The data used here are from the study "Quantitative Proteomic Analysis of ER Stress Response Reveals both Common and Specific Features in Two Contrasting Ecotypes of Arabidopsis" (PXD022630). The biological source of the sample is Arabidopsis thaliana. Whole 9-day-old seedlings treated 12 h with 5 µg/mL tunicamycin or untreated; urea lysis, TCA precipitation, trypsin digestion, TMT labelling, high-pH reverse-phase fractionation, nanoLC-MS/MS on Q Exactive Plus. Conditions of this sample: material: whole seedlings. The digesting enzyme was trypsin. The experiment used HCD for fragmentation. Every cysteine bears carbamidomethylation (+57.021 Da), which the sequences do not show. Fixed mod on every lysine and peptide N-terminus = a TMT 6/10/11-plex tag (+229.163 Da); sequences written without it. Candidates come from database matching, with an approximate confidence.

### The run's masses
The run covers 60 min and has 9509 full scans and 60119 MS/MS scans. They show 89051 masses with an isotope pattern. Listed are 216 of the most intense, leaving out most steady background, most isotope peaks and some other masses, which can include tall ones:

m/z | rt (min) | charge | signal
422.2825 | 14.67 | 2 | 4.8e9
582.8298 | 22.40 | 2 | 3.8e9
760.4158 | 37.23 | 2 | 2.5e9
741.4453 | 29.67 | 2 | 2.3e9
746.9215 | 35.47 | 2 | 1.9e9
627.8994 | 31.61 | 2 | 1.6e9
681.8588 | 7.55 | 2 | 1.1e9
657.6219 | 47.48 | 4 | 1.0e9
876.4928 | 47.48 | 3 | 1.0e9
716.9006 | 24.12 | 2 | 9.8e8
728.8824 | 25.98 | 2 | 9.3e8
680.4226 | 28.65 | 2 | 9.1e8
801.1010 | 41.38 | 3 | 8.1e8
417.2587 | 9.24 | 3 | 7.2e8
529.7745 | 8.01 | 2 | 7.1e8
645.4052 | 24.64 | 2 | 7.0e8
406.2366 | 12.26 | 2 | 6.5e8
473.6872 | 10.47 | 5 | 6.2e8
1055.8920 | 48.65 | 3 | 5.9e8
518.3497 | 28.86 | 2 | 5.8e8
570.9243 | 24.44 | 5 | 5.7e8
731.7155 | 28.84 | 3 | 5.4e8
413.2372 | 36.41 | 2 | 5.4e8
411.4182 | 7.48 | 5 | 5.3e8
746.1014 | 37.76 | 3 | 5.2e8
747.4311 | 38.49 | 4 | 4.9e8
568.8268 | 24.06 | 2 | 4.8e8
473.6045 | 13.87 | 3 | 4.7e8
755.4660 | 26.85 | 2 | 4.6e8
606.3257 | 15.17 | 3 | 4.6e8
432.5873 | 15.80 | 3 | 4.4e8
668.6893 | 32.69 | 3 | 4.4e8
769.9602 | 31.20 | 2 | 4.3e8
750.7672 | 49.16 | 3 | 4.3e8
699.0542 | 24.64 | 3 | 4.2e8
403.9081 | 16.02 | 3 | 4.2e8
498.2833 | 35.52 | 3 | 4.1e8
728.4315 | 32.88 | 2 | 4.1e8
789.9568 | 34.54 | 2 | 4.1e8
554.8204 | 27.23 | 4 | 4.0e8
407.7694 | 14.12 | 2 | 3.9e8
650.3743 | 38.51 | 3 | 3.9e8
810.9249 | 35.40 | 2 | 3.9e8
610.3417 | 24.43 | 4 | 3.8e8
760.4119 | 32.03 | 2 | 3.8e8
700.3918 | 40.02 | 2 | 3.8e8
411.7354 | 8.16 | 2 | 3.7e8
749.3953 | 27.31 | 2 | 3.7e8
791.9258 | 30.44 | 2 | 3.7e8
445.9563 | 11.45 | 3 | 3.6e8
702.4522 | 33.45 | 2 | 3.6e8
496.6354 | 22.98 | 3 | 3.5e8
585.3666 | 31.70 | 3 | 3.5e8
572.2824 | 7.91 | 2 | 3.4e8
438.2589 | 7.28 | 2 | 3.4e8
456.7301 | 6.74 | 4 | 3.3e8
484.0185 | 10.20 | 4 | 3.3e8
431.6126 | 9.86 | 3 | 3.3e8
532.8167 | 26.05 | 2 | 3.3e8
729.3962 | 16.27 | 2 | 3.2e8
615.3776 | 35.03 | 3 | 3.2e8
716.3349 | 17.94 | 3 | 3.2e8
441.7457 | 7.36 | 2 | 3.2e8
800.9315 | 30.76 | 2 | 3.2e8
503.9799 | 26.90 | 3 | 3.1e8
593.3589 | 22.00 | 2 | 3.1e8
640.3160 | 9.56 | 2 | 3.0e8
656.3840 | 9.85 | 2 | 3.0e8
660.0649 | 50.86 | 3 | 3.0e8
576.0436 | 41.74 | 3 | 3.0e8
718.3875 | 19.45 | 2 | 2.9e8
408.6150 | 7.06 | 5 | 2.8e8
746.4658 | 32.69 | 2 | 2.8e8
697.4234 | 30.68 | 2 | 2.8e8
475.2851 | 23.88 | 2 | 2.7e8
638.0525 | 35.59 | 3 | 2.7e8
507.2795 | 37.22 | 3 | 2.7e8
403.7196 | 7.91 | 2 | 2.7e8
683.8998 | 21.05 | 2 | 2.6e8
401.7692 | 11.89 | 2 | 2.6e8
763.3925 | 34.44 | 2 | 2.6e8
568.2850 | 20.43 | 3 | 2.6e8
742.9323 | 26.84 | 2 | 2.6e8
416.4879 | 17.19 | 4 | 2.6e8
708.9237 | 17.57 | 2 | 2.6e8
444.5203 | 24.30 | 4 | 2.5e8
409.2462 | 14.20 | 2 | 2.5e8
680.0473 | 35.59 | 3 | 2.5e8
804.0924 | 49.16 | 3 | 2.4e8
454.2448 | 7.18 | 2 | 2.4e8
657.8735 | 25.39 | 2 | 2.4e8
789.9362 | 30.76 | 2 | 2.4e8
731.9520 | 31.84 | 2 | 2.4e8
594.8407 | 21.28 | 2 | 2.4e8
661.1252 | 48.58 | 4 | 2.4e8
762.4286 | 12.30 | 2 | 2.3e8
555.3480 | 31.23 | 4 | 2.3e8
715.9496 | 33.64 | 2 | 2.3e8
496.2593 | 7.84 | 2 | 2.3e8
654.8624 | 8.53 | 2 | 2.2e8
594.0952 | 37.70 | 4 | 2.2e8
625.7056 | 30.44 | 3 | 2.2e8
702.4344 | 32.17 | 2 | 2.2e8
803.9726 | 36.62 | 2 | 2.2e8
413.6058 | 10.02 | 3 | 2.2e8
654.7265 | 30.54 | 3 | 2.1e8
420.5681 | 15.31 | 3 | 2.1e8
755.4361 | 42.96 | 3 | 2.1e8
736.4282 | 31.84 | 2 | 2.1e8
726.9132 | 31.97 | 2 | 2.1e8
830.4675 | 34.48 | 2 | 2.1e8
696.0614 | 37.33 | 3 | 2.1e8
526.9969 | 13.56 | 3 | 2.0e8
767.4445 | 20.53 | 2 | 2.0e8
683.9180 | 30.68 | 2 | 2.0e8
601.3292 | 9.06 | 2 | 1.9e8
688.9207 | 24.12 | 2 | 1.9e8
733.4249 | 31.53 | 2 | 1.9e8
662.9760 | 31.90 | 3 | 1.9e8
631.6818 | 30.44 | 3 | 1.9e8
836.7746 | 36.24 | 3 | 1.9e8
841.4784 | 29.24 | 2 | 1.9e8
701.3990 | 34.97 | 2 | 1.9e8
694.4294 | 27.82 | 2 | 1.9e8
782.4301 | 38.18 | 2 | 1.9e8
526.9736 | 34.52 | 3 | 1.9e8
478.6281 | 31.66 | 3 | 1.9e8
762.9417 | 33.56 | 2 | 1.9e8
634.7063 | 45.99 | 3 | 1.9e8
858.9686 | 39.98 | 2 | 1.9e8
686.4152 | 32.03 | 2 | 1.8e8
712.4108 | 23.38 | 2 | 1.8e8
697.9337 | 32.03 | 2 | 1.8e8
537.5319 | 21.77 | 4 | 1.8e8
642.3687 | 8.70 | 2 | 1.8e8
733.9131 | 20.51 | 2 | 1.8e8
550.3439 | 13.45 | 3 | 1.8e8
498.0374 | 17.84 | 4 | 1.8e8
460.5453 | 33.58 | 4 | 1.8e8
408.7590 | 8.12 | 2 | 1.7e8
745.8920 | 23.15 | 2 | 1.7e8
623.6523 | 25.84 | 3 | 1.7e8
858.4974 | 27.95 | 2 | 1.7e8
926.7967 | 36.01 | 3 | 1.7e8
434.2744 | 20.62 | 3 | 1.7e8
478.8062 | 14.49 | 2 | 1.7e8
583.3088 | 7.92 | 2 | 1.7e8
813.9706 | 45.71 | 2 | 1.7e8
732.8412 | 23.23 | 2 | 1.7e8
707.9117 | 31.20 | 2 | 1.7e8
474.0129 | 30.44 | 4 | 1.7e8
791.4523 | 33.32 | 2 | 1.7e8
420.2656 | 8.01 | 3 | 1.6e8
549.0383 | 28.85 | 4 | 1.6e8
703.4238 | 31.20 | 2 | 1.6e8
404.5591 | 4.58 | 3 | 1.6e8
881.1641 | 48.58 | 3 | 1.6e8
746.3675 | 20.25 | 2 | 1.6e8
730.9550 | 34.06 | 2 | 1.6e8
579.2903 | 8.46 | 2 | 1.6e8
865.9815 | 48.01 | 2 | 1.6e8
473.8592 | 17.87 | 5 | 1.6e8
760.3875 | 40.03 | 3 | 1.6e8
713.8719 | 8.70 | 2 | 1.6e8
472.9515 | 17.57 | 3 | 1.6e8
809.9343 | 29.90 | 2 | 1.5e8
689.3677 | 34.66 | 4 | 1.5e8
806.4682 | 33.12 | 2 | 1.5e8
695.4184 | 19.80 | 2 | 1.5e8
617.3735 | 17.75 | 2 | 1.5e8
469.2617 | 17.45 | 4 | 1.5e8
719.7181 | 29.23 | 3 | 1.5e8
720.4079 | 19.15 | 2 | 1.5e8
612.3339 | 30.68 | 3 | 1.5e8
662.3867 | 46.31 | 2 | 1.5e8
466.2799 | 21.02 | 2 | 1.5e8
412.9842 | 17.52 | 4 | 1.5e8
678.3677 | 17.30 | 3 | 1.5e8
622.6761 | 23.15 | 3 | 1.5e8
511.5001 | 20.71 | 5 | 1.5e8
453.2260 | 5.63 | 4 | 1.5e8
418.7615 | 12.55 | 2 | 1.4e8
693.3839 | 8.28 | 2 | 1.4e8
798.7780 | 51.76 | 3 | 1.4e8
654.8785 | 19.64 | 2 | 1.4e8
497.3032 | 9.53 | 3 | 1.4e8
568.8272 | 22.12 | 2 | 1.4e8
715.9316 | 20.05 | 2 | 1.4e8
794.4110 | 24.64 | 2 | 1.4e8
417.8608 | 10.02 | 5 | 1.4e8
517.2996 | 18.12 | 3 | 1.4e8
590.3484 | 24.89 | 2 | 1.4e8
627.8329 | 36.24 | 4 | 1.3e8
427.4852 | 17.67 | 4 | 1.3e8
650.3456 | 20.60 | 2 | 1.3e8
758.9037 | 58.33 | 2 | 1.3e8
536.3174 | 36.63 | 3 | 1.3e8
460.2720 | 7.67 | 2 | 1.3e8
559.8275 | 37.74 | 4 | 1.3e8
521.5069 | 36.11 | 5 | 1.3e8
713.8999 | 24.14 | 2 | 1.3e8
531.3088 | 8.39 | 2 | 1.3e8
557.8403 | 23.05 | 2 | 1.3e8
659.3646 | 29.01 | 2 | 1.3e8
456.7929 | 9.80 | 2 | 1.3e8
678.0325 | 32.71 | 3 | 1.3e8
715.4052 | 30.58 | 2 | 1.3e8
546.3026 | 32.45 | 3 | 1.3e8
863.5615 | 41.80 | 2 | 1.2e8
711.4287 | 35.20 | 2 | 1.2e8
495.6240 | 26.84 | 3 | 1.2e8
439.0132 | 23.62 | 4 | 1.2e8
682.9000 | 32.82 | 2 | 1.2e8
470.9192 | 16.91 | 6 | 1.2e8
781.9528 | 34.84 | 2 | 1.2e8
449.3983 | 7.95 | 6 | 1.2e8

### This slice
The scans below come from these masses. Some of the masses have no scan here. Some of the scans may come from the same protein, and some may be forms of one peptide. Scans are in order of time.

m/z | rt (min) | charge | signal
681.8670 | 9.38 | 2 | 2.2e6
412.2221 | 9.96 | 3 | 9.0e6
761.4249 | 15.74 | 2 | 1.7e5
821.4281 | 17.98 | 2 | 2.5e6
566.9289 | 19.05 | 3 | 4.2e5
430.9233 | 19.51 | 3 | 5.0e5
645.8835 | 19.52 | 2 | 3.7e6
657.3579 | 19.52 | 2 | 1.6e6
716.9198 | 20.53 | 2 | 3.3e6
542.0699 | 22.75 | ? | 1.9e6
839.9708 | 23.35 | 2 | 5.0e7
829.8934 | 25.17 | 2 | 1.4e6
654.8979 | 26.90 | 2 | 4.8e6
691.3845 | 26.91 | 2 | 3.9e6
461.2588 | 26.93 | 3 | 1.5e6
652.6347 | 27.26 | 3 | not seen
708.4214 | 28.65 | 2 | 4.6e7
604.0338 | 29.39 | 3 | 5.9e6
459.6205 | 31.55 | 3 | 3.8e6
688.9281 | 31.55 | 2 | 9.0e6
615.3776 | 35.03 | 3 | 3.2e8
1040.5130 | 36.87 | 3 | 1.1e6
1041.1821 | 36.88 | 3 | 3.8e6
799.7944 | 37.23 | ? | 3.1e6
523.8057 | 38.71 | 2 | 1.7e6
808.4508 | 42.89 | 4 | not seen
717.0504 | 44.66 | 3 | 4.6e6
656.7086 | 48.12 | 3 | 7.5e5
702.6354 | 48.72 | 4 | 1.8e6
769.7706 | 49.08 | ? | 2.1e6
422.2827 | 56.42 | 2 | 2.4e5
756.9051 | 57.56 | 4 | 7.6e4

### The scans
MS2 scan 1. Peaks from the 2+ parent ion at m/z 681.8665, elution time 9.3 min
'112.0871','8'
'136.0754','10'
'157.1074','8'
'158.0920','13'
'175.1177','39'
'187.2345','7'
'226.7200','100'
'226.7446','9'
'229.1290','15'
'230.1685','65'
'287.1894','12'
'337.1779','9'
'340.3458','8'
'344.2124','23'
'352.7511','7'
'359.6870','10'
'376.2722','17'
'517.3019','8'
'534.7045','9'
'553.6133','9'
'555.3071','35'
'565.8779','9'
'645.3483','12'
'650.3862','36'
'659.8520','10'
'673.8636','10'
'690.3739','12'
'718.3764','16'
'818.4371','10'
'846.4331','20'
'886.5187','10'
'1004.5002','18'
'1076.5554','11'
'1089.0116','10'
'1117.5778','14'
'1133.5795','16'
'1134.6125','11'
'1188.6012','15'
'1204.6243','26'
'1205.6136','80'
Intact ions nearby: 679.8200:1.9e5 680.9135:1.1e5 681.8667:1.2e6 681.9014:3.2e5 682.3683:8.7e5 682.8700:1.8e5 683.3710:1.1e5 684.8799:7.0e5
Fragment ions:
mz,ion
175.12,y1
517.30,y5
645.35,y6
1076.56,y10
287.19,b1
344.21,b2
555.31,b4
718.38,b5
846.43,b6
1004.50,b8
1117.58,b9
1188.60,b10
157.11,y1-H2O
158.09,y1-NH3
229.13,y2-NH3
690.37,a5
818.44,a6
112.09,imm. R-NH3
136.08,imm. Y
230.17,tag ion
Peptide: GGPNYQTGLAR 99%
From: ATP citrate synthase (AXX17_At1g09340, A0A178WAZ4)

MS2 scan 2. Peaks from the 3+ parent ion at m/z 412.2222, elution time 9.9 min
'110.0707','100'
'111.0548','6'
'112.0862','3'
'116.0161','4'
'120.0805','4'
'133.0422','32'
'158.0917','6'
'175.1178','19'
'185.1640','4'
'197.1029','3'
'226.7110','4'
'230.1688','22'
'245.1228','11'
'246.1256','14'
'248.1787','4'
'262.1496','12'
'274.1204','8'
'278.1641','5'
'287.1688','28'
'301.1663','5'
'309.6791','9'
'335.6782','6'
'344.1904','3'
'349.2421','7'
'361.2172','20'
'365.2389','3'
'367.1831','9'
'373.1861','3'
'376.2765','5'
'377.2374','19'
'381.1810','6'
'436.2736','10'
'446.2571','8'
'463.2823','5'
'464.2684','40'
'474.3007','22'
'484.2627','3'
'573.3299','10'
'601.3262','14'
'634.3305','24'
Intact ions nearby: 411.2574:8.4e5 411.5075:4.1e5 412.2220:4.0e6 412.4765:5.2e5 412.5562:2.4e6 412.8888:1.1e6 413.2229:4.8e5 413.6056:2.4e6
Fragment ions:
mz,ion
175.12,y1
262.15,y2
361.22,y3
474.30,y4
634.33,y5
377.24,b1
464.27,b2
601.33,b3
301.17,b3++
381.18,b4++
158.09,y1-NH3
245.12,y2-NH3
344.19,y3-NH3
446.26,b2-H2O
349.24,a1
436.27,a2
573.33,a3
246.13,CL-CO internal
274.12,CL internal
373.19,CLV internal
110.07,imm. H
112.09,imm. R-NH3
120.08,imm. F
133.04,imm. C(cam)
230.17,tag ion
Peptide: FSHCLVSR 99%
From: Peptidase A1 domain-containing protein (AXX17_At3g46910, A0A178VK55)

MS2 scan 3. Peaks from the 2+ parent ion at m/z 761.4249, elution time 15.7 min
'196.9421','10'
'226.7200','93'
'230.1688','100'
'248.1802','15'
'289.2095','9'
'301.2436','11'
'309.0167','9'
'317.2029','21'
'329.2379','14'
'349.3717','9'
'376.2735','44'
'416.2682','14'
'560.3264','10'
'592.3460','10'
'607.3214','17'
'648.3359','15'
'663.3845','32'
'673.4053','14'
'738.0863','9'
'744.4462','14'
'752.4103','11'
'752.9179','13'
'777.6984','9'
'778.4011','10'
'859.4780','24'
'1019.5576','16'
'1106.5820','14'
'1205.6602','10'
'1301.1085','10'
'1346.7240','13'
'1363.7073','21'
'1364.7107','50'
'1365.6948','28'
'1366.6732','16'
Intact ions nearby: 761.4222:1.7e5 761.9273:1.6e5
Fragment ions:
mz,ion
376.27,y1
592.35,y3
663.38,y4
778.40,y5
1019.56,y8
1106.58,y9
1205.66,y10
317.20,b1
416.27,b2
560.33,b4
673.41,b5
744.45,b6
859.48,b7
289.21,a1
752.41,prec-H2O++
752.92,prec-NH3++
230.17,tag ion
Peptide: SVSGLADASEK 99%
From: Heat shock 70 kDa protein 17 (HSP70-17, F4JMJ1)

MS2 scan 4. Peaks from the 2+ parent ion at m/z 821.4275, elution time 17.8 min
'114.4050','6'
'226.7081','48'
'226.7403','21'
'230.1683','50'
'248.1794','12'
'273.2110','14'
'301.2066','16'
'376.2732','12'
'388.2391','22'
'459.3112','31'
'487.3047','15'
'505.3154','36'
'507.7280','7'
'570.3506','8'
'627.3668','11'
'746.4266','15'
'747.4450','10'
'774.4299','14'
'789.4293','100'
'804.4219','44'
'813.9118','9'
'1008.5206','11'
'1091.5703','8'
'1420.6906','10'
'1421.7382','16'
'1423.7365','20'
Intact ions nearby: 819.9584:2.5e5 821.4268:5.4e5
Fragment ions:
mz,ion
376.27,y1
505.32,y2
804.42,y5
1008.52,y7
301.21,b1
388.24,b2
487.30,b3
627.37,b5-CH4SO
774.43,b6-CH4SO
273.21,a1
459.31,a3
789.43,prec-CH4SO++
230.17,tag ion
Peptide: ASVM(+15.99)GFPSDEK 99%
From: Glutathione S-transferase F9 (GSTF9, O80852)

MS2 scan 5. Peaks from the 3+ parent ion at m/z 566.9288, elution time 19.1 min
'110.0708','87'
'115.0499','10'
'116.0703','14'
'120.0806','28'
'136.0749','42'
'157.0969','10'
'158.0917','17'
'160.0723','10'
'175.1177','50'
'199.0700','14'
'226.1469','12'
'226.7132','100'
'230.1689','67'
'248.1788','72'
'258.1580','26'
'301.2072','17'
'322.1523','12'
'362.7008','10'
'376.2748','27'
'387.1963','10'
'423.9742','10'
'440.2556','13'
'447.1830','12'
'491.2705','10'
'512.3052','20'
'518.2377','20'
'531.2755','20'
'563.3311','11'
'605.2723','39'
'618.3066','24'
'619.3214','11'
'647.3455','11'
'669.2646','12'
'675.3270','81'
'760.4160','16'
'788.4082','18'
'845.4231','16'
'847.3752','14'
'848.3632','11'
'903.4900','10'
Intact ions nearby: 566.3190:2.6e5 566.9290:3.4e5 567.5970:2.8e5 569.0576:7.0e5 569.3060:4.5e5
Fragment ions:
mz,ion
175.12,y1
322.15,y2
669.26,y5
531.28,b2
618.31,b3
675.33,b4
788.41,b5
845.42,b6
158.09,y1-NH3
258.16,y2-CH4SO
387.20,y3-CH4SO
518.24,y4-CH4SO
605.27,y5-CH4SO
847.38,y8-CH4SO
447.18,y8-H2O++
760.42,a5
230.17,tag ion
Peptide: WDSGLGGQSMEM(+15.99)R 80% or WDSGLGGQSM(+15.99)EMR 15%
Positional isomers that this scan does not fully resolve.
From: a variant or close relative of Heat shock 70 kDa protein 17 (HSP70-17, F4JMJ1)

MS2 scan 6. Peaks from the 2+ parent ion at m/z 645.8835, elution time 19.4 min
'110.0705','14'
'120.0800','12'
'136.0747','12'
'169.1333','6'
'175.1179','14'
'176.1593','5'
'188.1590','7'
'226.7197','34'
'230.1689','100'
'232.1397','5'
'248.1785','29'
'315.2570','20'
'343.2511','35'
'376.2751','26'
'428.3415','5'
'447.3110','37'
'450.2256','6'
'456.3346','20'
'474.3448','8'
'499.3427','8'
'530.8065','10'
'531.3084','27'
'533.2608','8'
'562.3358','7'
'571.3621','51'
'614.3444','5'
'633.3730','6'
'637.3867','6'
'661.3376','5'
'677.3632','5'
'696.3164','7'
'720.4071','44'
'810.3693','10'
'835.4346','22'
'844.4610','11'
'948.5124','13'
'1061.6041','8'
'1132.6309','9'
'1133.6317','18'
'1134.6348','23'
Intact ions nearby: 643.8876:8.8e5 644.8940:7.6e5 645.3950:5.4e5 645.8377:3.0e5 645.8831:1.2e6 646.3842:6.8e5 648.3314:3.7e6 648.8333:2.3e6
Fragment ions:
mz,ion
376.28,y1
447.31,y2
562.34,y3
633.37,y4
720.41,y5
835.43,y6
948.51,y7
343.25,b1
456.33,b2
571.36,b3
844.46,b6
315.26,a1
428.34,a2
230.17,tag ion
Peptide: LLN(+0.98)SADAK 99%
From: hypothetical protein (AT9943_LOCUS7709, A0A7G2EB68)

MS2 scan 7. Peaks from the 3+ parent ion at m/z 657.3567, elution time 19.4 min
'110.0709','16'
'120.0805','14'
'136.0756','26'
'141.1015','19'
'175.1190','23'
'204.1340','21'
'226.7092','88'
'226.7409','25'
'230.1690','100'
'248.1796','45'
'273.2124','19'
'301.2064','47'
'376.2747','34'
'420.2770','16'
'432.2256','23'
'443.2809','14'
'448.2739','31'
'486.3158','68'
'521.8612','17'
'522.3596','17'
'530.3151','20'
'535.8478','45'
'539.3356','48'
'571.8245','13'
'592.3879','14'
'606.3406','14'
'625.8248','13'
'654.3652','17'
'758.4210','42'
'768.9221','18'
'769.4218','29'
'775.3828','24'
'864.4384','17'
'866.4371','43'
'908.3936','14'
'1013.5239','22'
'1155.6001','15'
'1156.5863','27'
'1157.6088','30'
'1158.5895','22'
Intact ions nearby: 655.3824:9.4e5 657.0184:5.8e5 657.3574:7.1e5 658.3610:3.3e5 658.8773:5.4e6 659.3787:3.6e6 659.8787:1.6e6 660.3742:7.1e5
Fragment ions: no assignments
Peptide: no reliable match

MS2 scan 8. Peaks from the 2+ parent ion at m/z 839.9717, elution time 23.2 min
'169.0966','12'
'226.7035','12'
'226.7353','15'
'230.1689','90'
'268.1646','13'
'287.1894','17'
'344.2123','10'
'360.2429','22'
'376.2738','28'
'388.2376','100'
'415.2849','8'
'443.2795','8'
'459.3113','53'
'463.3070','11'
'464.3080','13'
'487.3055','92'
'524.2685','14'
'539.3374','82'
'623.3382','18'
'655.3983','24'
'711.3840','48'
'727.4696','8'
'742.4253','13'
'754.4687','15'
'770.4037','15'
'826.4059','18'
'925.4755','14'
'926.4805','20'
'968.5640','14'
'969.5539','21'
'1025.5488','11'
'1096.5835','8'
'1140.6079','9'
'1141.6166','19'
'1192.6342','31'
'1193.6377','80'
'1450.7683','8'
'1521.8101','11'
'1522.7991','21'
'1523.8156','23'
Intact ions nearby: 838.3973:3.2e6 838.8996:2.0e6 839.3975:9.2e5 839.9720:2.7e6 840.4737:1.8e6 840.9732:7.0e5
Fragment ions:
mz,ion
376.27,y1
539.34,y2
711.38,y4
826.41,y5
925.48,y6
1192.63,y9
287.19,b1
388.24,b2
487.31,b3
655.40,b5
754.47,b6
968.56,b8
1140.61,b10
360.24,a2
459.31,a3
169.10,PA internal
268.16,VPA internal
230.17,tag ion
Peptide: GTVPAVVDGDYK 99%
From: Glutathione S-transferase F9 (GSTF9, O80852)

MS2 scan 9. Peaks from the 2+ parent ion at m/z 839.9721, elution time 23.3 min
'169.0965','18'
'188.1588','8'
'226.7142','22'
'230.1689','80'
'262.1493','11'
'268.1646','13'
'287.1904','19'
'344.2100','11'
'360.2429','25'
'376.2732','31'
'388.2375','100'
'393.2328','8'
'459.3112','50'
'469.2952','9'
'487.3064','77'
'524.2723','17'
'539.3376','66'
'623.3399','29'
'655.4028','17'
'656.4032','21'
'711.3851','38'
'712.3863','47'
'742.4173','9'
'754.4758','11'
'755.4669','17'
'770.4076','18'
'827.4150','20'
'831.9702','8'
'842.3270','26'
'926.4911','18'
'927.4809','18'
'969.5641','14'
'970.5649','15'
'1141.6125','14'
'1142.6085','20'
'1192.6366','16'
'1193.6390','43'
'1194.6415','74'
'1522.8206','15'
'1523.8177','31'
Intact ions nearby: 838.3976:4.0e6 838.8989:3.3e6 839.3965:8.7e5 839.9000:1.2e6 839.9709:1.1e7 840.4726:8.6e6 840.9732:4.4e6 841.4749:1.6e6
Same precursor as scan 8 and at about the same time. The peaks in common include scan 8's b1, b2, b3, y1, y2, y4 and y9.
Fragment ions:
mz,ion
376.27,y1
539.34,y2
711.39,y4
1192.64,y9
287.19,b1
388.24,b2
487.31,b3
469.30,b3-H2O
360.24,a2
459.31,a3
169.10,PA internal
268.16,VPA internal
230.17,tag ion
Peptide: GTVPAVVDGDYK 99%
From: Glutathione S-transferase F9 (GSTF9, O80852)

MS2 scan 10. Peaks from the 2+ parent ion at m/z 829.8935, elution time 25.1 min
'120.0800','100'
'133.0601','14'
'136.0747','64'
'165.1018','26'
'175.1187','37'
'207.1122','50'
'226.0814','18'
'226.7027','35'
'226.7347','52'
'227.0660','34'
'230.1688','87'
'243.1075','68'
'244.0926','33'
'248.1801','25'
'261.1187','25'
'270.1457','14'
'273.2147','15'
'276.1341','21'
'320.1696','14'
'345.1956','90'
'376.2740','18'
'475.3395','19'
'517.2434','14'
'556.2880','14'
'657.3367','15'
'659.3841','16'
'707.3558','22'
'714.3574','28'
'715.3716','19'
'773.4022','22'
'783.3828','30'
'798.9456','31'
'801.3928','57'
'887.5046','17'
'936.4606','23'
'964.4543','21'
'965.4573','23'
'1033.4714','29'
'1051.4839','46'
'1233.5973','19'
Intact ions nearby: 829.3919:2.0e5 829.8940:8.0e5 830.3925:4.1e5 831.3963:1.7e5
Fragment ions:
mz,ion
133.06,y1
261.12,y2
345.20,b1
556.29,b3
657.34,b4
714.36,b5
801.39,b6
964.45,b7
1051.48,b8
243.11,y2-H2O
244.09,y2-NH3
783.38,b6-H2O
1033.47,b8-H2O
1233.60,b10-H2O
773.40,a6
936.46,a7
276.13,FQ internal
120.08,imm. F
136.07,imm. Y
230.17,tag ion
715.37,b5 M+1
965.46,b7 M+1
Peptide: DPNTGSYSLSFQN 99%
From: hypothetical protein (AT9943_LOCUS17127, A0A5S9XY13)

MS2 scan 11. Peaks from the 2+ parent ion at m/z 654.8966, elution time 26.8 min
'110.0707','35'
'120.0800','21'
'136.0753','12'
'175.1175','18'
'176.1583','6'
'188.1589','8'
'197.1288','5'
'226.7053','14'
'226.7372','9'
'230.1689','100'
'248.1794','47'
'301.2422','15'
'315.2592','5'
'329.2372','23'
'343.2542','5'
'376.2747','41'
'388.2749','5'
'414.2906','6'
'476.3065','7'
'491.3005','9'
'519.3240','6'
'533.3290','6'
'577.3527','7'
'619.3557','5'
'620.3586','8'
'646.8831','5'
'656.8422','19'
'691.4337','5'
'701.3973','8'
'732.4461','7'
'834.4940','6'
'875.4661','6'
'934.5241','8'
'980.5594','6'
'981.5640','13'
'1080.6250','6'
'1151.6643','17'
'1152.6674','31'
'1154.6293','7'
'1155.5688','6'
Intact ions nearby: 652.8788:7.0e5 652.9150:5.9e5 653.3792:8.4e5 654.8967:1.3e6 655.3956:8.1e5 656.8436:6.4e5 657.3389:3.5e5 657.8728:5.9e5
Fragment ions:
mz,ion
376.27,y1
491.30,y2
619.36,y3
732.45,y4
980.56,y6
329.24,b1
476.31,b2
577.35,b3
301.24,a1
120.08,imm. F
230.17,tag ion
Peptide: VFTLQDK 99%
From: Heat shock 70 kDa protein 17 (HSP70-17, F4JMJ1)

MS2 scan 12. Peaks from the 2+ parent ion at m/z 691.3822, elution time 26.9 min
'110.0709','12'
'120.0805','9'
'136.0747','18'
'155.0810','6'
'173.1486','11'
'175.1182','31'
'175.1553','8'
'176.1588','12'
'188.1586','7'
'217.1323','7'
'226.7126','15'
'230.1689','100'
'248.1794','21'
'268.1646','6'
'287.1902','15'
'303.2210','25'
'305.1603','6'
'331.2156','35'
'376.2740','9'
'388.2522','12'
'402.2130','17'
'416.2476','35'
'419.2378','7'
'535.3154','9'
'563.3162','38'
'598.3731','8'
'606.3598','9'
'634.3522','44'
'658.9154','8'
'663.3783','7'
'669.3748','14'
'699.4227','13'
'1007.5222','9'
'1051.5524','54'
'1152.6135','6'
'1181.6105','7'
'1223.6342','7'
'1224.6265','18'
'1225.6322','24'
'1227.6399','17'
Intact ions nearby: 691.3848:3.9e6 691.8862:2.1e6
Fragment ions:
mz,ion
175.12,y1
419.24,y3
1051.55,y9
331.22,b1
598.37,b4
699.42,b5
305.16,y2-NH3
402.21,y3-NH3
303.22,a1
268.16,PGL internal
120.08,imm. F
136.07,imm. Y
230.17,tag ion
Peptide: TPGLTYTPFR 99%
From: Peptidase A1 domain-containing protein (AXX17_At3g46910, A0A178VK55)

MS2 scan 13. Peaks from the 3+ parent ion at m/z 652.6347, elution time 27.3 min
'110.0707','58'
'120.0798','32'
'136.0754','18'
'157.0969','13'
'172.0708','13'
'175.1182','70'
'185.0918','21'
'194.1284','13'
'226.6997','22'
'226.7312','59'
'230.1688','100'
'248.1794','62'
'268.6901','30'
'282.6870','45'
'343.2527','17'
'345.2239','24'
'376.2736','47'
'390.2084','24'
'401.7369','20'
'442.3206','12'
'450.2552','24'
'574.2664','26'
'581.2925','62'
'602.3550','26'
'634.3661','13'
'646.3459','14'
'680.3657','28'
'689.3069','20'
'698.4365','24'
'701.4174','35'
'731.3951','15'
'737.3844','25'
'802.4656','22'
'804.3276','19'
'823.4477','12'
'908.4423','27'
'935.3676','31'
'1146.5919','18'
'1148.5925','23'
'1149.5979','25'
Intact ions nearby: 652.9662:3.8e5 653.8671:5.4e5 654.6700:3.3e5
Fragment ions:
mz,ion
175.12,y1
574.27,y4
689.31,y5
804.33,y6
935.37,y7
450.26,b2
581.29,b3
680.37,b4
737.38,b5
908.44,b7
110.07,imm. H
120.08,imm. F
136.08,imm. Y
230.17,tag ion
Peptide: GYMVGNGLMDDFHDR 99%
From: Serine carboxypeptidase-like 29 (SCPL29, Q949Q7)

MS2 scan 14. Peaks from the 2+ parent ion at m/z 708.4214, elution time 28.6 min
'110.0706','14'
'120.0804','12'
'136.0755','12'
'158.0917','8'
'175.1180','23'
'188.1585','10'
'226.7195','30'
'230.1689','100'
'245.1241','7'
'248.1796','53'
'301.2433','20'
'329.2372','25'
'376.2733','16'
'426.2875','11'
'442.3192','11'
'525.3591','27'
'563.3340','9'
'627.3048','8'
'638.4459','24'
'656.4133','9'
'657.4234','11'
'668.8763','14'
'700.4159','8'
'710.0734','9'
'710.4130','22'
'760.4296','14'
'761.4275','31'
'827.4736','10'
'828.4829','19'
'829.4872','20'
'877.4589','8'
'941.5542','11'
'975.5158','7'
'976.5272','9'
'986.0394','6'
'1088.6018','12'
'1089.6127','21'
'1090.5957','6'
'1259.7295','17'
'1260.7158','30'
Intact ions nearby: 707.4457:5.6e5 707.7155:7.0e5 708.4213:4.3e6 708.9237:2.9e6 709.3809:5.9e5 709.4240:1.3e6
Fragment ions:
mz,ion
175.12,y1
760.43,y7
329.24,b1
442.32,b2
656.41,b4
827.47,b6
158.09,y1-NH3
245.12,y2-NH3
301.24,a1
230.17,tag ion
Peptide: VLVDGNLITSR 99%
From: Protein DJ-1 homolog B (DJ1B, Q9MAH3)

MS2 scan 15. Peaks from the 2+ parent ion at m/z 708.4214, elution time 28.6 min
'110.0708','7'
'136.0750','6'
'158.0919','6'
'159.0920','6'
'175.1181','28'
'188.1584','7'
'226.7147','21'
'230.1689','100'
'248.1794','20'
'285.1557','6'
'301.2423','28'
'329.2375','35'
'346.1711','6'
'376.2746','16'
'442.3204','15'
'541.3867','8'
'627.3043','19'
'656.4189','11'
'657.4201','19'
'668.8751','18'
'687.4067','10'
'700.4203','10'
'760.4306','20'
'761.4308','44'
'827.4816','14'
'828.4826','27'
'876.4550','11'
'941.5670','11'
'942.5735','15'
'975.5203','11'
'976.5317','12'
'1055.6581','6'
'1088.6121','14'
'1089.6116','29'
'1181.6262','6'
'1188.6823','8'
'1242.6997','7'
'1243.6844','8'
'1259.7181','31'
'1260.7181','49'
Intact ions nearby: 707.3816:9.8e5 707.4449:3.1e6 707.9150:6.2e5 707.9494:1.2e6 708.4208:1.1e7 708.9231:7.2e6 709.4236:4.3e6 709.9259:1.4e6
The same precursor as scan 14 and at about the same time. The peaks in common include scan 14's b1, b2, b4, b6, y1 and y7.
Fragment ions:
mz,ion
175.12,y1
760.43,y7
329.24,b1
442.32,b2
541.39,b3
656.42,b4
827.48,b6
158.09,y1-NH3
346.17,y3-NH3
301.24,a1
285.16,GNL internal
230.17,tag ion
Peptide: VLVDGNLITSR 99%
From: Protein DJ-1 homolog B (DJ1B, Q9MAH3)

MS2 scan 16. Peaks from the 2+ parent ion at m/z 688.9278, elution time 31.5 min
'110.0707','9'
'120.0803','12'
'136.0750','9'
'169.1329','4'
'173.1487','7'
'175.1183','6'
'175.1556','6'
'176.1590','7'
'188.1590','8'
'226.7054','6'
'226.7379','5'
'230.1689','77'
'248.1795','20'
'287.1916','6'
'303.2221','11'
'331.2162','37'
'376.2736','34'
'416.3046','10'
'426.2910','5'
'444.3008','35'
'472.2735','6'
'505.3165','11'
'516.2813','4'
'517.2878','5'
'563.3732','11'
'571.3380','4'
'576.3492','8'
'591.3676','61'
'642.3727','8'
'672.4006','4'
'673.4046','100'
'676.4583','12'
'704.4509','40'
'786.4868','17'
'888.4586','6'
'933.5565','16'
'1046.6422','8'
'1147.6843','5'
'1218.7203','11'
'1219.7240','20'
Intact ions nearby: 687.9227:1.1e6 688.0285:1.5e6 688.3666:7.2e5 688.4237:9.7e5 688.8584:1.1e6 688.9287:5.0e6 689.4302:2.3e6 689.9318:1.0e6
Fragment ions:
mz,ion
376.27,y1
505.32,y2
576.35,y3
673.40,y4
786.49,y5
933.56,y6
1046.64,y7
331.22,b1
444.30,b2
591.37,b3
704.45,b4
426.29,b2-H2O
303.22,a1
416.30,a2
563.37,a3
676.46,a4
120.08,imm. F
230.17,tag ion
Peptide: TIFLPAEK 99%
From: ATP citrate synthase (AXX17_At1g09340, A0A178WAZ4)

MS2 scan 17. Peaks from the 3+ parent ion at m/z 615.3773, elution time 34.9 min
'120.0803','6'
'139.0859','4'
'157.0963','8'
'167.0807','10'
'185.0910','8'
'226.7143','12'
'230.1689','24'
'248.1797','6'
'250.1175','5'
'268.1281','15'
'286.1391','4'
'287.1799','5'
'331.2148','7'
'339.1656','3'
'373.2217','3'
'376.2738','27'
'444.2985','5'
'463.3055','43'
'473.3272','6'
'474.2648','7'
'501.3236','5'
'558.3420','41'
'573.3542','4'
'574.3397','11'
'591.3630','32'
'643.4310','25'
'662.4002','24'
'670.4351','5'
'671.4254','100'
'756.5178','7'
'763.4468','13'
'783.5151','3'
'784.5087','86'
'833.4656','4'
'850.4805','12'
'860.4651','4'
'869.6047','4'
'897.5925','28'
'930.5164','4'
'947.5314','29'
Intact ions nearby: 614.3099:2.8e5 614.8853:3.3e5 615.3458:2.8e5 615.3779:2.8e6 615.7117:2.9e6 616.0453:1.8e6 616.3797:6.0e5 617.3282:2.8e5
Fragment ions:
mz,ion
376.27,y1
463.31,y2
591.36,y3
662.40,y4
763.45,y5
850.48,y6
947.53,y7
474.26,y7++
331.21,b1
444.30,b2
501.32,b3
558.34,b4
671.43,b5
784.51,b6
897.59,b7
573.35,y3-H2O
574.34,y3-NH3
287.18,y3-H2O++
373.22,y5-H2O++
473.33,a3
643.43,a5
756.52,a6
869.60,a7
157.10,PS-CO internal
167.08,PS-H2O internal
185.09,PS internal
268.13,PST-H2O internal
286.14,PST internal
230.17,tag ion
Peptide: TLGGILLPSTAQSK 99%
From: 20 kDa chaperonin, chloroplastic (CPN20, O65282)

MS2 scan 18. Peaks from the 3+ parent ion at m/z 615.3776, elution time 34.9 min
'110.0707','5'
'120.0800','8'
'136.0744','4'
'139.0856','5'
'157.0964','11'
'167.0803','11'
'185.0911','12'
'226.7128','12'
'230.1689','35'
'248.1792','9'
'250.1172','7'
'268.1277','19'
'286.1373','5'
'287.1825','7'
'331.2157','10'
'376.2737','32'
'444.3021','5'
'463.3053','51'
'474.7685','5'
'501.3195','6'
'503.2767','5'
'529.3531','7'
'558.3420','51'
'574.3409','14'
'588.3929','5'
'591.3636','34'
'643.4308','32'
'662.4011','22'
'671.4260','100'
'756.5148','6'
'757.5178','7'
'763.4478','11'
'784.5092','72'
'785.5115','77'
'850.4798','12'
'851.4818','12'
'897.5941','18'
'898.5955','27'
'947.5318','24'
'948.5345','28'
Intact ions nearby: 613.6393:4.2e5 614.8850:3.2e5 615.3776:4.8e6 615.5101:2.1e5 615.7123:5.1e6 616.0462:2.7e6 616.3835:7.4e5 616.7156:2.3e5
The same precursor as scan 17 and at about the same time. Shared peaks include scan 17's b7, y1, y2, y3, y4, y5, y6 and y7.
Fragment ions:
mz,ion
376.27,y1
463.31,y2
591.36,y3
662.40,y4
763.45,y5
850.48,y6
947.53,y7
331.22,b1
444.30,b2
501.32,b3
558.34,b4
671.43,b5
784.51,b6
897.59,b7
574.34,y3-NH3
287.18,y3-H2O++
643.43,a5
756.51,a6
157.10,PS-CO internal
167.08,PS-H2O internal
185.09,PS internal
268.13,PST-H2O internal
286.14,PST internal
230.17,tag ion
851.48,y6 M+1
948.53,y7 M+1
Peptide: TLGGILLPSTAQSK 99%
From: 20 kDa chaperonin, chloroplastic (CPN20, O65282)

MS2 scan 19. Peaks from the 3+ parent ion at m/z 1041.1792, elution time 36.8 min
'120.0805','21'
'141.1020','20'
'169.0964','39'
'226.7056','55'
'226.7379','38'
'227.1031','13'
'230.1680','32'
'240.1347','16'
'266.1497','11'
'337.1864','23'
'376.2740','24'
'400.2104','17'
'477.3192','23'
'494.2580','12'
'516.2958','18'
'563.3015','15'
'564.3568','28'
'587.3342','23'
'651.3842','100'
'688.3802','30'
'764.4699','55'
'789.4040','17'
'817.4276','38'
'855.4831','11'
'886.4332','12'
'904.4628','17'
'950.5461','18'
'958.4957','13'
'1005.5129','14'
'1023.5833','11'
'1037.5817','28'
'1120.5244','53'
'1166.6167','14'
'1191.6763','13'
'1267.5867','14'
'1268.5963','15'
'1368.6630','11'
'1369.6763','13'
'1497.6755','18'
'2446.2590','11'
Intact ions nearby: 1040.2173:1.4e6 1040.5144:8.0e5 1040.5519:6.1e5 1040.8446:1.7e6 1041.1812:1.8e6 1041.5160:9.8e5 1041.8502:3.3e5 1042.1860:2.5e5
Fragment ions:
mz,ion
376.27,y1
477.32,y2
564.36,y3
651.38,y4
764.47,y5
950.55,y6
1037.58,y7
1166.62,y8
516.30,b3
587.33,b4
688.38,b5
817.43,b6
904.46,b7
1005.51,b8
1120.52,b9
1267.59,b10
1368.66,b11
1497.68,b12
886.43,b7-H2O
120.08,imm. F
230.17,tag ion
1268.60,b10 M+1
1369.68,b11 M+1
Peptide: SAQATESTDFTELTNQESWLSSTK via the M+2 peak 45% or SAQATESTDFTELTN(+0.98)QESWLSSTK via the M+1 peak 40% or SAQATESTDFTELTNQ(+0.98)ESWLSSTK via the M+1 peak 10%
A deamidated peptide is hard to tell from a heavier isotope of the unmodified one.
From: ATP citrate synthase (AXX17_At1g09340, A0A178WAZ4)

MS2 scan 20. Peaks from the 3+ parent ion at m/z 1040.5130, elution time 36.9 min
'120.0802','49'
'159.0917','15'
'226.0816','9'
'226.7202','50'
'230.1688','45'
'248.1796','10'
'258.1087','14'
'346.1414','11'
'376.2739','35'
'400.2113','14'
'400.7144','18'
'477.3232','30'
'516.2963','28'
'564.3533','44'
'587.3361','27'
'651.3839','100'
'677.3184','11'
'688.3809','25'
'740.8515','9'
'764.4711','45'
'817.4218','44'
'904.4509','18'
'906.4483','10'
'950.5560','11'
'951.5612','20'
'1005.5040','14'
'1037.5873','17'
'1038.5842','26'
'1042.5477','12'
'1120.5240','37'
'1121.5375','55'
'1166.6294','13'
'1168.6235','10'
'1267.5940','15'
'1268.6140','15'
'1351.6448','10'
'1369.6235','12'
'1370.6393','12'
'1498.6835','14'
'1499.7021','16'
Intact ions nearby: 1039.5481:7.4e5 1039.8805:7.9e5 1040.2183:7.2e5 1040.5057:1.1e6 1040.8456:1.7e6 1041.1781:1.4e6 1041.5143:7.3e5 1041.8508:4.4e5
Fragment ions:
mz,ion
376.27,y1
477.32,y2
564.35,y3
651.38,y4
764.47,y5
950.56,y6
1037.59,y7
1166.63,y8
516.30,b3
587.34,b4
688.38,b5
817.42,b6
904.45,b7
1005.50,b8
1120.52,b9
1267.59,b10
258.11,QE internal
120.08,imm. F
159.09,imm. W
230.17,tag ion
1268.61,b10 M+1
Peptide: SAQATESTDFTELTNQESWLSSTK 99%
From: ATP citrate synthase (AXX17_At1g09340, A0A178WAZ4)

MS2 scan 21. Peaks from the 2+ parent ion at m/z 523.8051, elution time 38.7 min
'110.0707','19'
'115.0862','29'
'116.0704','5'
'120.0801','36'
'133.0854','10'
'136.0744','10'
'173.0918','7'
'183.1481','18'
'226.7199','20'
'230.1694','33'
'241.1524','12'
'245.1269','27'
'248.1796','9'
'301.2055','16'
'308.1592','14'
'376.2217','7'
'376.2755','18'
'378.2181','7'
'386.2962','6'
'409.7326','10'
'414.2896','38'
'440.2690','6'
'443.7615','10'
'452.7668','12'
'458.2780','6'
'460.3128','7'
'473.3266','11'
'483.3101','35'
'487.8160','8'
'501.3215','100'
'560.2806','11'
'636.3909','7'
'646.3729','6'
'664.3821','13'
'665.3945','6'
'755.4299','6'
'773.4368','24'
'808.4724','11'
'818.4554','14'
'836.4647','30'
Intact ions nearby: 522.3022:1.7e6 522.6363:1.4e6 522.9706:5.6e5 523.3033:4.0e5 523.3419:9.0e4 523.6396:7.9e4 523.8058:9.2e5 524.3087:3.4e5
Fragment ions: no assignments
Peptide: no confident match

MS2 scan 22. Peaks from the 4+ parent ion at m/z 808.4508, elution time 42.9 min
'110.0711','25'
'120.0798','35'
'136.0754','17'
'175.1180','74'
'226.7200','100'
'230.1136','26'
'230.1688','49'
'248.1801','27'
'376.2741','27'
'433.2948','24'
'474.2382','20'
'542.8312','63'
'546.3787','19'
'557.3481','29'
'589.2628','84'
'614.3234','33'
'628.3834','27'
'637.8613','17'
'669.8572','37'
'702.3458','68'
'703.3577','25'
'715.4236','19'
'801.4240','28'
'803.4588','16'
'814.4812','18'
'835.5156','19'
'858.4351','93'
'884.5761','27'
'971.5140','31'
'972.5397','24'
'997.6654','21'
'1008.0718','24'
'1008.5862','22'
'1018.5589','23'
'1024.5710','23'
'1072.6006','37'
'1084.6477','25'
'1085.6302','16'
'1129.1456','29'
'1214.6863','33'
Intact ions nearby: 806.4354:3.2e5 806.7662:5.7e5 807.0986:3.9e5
Fragment ions:
mz,ion
175.12,y1
614.32,y5
1084.65,y7
542.83,y7++
835.52,y10++
557.35,y10+++
1008.07,y13++
474.24,b2
589.26,b3
702.35,b4
801.42,b5
858.44,b6
971.51,b7
1018.56,b21+++
715.42,EDIK internal
230.17,tag ion
703.36,b4 M+1
1008.59,y13++ M+1
Peptide: EDDIVGILETEDIKDLKPLNDR via the M+3 peak 99%
From: 20 kDa chaperonin, chloroplastic (CPN20, O65282)

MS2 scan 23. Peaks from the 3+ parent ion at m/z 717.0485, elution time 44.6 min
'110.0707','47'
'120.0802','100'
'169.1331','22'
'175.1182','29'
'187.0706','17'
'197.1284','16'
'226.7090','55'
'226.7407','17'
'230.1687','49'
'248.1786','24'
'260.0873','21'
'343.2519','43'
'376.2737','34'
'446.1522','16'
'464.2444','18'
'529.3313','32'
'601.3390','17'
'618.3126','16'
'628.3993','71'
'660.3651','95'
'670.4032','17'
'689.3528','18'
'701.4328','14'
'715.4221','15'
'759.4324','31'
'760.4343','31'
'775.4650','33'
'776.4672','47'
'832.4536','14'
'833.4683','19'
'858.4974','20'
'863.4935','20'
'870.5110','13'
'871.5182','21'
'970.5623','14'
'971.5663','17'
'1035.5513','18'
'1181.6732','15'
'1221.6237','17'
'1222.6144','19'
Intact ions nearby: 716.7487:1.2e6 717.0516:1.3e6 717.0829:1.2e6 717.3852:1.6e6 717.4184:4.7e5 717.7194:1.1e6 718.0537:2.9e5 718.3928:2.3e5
Fragment ions:
mz,ion
175.12,y1
464.24,y4
660.37,y6
759.43,y7
858.50,y8
343.25,b1
529.33,b2
628.40,b3
775.47,b4
169.13,VP-CO internal
187.07,DA internal
197.13,VP internal
260.09,SGD internal
120.08,imm. F
230.17,tag ion
Peptide: IWVFSGDADAVVPVTSTR 99%
From: Serine carboxypeptidase-like 29 (SCPL29, Q949Q7)

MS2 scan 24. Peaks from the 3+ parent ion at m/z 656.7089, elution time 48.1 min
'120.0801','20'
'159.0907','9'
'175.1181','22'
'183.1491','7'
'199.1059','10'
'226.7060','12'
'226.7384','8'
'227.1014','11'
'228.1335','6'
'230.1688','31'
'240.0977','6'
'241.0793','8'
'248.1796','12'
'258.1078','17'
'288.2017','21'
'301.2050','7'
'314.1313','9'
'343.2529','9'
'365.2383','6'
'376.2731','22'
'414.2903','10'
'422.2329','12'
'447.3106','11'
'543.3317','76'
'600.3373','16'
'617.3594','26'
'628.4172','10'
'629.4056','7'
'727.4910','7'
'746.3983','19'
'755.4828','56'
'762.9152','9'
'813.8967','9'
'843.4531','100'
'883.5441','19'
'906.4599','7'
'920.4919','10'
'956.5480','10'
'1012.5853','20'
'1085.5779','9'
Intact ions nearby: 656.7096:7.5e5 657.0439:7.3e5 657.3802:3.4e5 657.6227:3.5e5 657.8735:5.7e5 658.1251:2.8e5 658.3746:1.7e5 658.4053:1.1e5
Fragment ions:
mz,ion
175.12,y1
288.20,y2
617.36,y5
746.40,y6
843.45,y7
422.23,y7++
1085.58,y9
301.21,b1
414.29,b2
543.33,b3
755.48,b5
883.54,b6
1012.59,b7
600.34,y5-NH3
727.49,a5
199.11,PE-CO internal
227.10,PE internal
228.13,VQ internal
240.10,QE-H2O internal
258.11,QE internal
314.13,PES internal
230.17,tag ion
Peptide: ALELVQELPESIELR 99%
From: hypothetical protein (AT9943_LOCUS17127, A0A5S9XY13)

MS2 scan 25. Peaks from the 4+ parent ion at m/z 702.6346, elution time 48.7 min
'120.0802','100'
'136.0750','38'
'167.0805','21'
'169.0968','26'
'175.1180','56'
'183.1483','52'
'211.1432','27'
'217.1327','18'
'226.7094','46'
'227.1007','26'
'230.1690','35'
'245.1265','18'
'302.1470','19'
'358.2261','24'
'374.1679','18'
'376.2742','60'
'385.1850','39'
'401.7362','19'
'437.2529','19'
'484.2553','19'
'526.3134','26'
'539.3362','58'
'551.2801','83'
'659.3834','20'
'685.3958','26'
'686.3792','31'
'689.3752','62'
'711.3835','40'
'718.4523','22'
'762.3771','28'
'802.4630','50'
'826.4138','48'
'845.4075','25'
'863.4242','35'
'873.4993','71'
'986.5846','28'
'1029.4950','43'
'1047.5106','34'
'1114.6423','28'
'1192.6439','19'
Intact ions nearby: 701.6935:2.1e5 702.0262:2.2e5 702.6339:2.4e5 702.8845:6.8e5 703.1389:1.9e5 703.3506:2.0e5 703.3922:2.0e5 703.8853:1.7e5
Relative to scan 9, the neutral mass is about 1128.58 Da heavier. The peaks in common include that scan's y1, y2, y4 and y9.
Fragment ions:
mz,ion
376.27,y1
539.34,y2
711.38,y4
826.41,y5
1192.64,y9
358.23,b1
526.31,b3
689.38,b4
802.46,b5
873.50,b6
986.58,b7
1114.64,b8
169.10,PA internal
217.13,PF-CO internal
245.13,PF internal
302.15,PFG internal
120.08,imm. F
136.08,imm. Y
230.17,tag ion
Peptide: QPAYLALQPFGTVPAVVDGDYK 99%
From: Glutathione S-transferase F9 (GSTF9, O80852)

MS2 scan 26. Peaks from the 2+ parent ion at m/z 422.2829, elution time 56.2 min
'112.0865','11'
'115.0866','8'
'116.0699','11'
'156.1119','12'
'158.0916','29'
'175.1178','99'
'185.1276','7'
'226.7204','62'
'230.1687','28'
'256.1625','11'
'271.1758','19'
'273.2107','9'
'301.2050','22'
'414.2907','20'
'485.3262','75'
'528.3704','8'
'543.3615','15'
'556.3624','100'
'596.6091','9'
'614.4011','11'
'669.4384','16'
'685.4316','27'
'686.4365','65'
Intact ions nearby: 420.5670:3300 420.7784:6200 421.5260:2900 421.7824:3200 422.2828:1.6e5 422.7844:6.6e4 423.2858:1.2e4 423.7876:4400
Fragment ions: no assignments
Peptide: not identified

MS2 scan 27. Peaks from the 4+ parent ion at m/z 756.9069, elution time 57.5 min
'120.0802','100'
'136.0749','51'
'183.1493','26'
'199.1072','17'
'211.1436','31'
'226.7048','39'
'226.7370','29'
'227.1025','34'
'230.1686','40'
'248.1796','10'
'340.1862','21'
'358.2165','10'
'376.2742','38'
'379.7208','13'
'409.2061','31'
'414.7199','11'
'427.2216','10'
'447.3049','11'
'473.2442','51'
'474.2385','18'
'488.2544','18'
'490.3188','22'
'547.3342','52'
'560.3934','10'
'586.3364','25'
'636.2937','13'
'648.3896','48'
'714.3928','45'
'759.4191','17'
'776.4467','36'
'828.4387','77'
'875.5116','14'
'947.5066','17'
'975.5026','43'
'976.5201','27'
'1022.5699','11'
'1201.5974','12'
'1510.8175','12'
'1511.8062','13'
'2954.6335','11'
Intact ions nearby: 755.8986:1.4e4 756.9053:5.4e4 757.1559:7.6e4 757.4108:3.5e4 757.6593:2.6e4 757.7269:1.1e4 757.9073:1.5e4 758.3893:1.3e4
Fragment ions:
mz,ion
376.27,y1
490.32,y2
547.33,y3
648.39,y4
776.45,y5
875.51,y6
1510.82,y11
473.24,b2
586.34,b3
714.39,b4
828.44,b5
975.50,b6
1201.60,b8
759.42,y5-NH3
379.72,y5-H2O++
947.51,a6
183.15,LP-CO internal
199.11,PE-CO internal
211.14,LP internal
227.10,PE internal
340.19,PEL internal
358.22,PLF internal
427.22,PELS internal
636.29,PLFDY internal
120.08,imm. F
136.07,imm. Y
230.17,tag ion
976.52,b6 M+1
1511.81,y11 M+1
Peptide: NELQNFPELSLPLFDYVQTGNK 99%
From: Protein transport protein SEC23 (AXX17_At4g02270, A0A178UZS5)

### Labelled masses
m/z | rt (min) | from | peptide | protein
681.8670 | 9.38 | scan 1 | GGPNYQTGLAR | ATP citrate synthase (A0A178WAZ4)
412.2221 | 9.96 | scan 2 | FSHCLVSR | Peptidase A1 domain-containing protein (A0A178VK55)
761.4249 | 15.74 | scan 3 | SVSGLADASEK | HSP70-17
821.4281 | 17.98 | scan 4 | ASVM(+15.99)GFPSDEK | GSTF9
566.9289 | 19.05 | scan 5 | WDSGLGGQSMEM(+15.99)R (site uncertain) | a variant or close relative of HSP70-17
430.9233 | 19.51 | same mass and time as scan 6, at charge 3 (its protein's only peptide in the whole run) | LLN(+0.98)SADAK | hypothetical protein (A0A7G2EB68) (rests on one peptide)
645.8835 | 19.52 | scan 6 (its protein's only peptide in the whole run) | LLN(+0.98)SADAK | hypothetical protein (A0A7G2EB68) (rests on one peptide)
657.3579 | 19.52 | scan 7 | no label | -
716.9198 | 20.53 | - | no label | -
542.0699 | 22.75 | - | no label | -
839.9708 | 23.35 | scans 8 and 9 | GTVPAVVDGDYK | GSTF9
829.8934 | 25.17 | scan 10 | DPNTGSYSLSFQN | hypothetical protein (A0A5S9XY13)
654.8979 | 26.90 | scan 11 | VFTLQDK | HSP70-17
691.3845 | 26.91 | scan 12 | TPGLTYTPFR | Peptidase A1 domain-containing protein (A0A178VK55)
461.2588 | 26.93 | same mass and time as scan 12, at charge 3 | TPGLTYTPFR | Peptidase A1 domain-containing protein (A0A178VK55)
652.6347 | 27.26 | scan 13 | GYMVGNGLMDDFHDR | SCPL29
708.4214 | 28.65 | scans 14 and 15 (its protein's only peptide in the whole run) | VLVDGNLITSR | DJ1B (rests on one peptide)
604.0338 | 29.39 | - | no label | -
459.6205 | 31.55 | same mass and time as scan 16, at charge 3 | TIFLPAEK | ATP citrate synthase (A0A178WAZ4)
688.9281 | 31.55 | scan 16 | TIFLPAEK | ATP citrate synthase (A0A178WAZ4)
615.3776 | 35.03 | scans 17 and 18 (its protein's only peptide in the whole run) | TLGGILLPSTAQSK | CPN20 (rests on one peptide)
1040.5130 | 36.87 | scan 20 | SAQATESTDFTELTNQESWLSSTK | ATP citrate synthase (A0A178WAZ4)
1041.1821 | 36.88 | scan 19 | SAQATESTDFTELTNQESWLSSTK via the M+2 peak (uncertain) | ATP citrate synthase (A0A178WAZ4)
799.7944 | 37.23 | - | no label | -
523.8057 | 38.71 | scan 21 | no label | -
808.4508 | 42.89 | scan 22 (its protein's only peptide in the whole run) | EDDIVGILETEDIKDLKPLNDR via the M+3 peak | CPN20 (rests on one peptide)
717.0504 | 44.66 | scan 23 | IWVFSGDADAVVPVTSTR | SCPL29
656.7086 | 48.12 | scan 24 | ALELVQELPESIELR | hypothetical protein (A0A5S9XY13)
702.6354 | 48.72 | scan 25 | QPAYLALQPFGTVPAVVDGDYK | GSTF9
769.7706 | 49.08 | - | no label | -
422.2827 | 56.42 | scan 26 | no label | -
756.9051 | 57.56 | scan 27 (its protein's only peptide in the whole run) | NELQNFPELSLPLFDYVQTGNK | Protein transport protein SEC23 (A0A178UZS5) (rests on one peptide)

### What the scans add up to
- Scans 1, 16, 19 and 20: 3 peptides of ATP citrate synthase (AXX17_At1g09340, A0A178WAZ4). These scans cover residues 31-54, 149-156 and 377-387 of its 424 residues.
- Scans 2 and 12: 2 peptides of Peptidase A1 domain-containing protein (AXX17_At3g46910, A0A178VK55). These scans cover residues 248-255 and 280-289 of its 470 residues.
- Scans 3, 5 and 11: 3 peptides of Heat shock 70 kDa protein 17 (HSP70-17, F4JMJ1) or of its close relatives.
- Scans 4, 8, 9 and 25: 3 peptides of Glutathione S-transferase F9 (GSTF9, O80852). These scans cover residues 41-62 and 120-130 of its 215 residues.
- Scans 10 and 24: 2 peptides of hypothetical protein (AT9943_LOCUS17127, A0A5S9XY13). These scans cover residues 131-145 and 265-277 of its 277 residues.
- Scans 13 and 23: 2 peptides of Serine carboxypeptidase-like 29 (SCPL29, Q949Q7). These scans cover residues 215-229 and 378-395 of its 479 residues.
- Scans 17, 18 and 22: 2 peptides of 20 kDa chaperonin, chloroplastic (CPN20, O65282). These scans cover residues 80-93 and 145-166 of its 253 residues.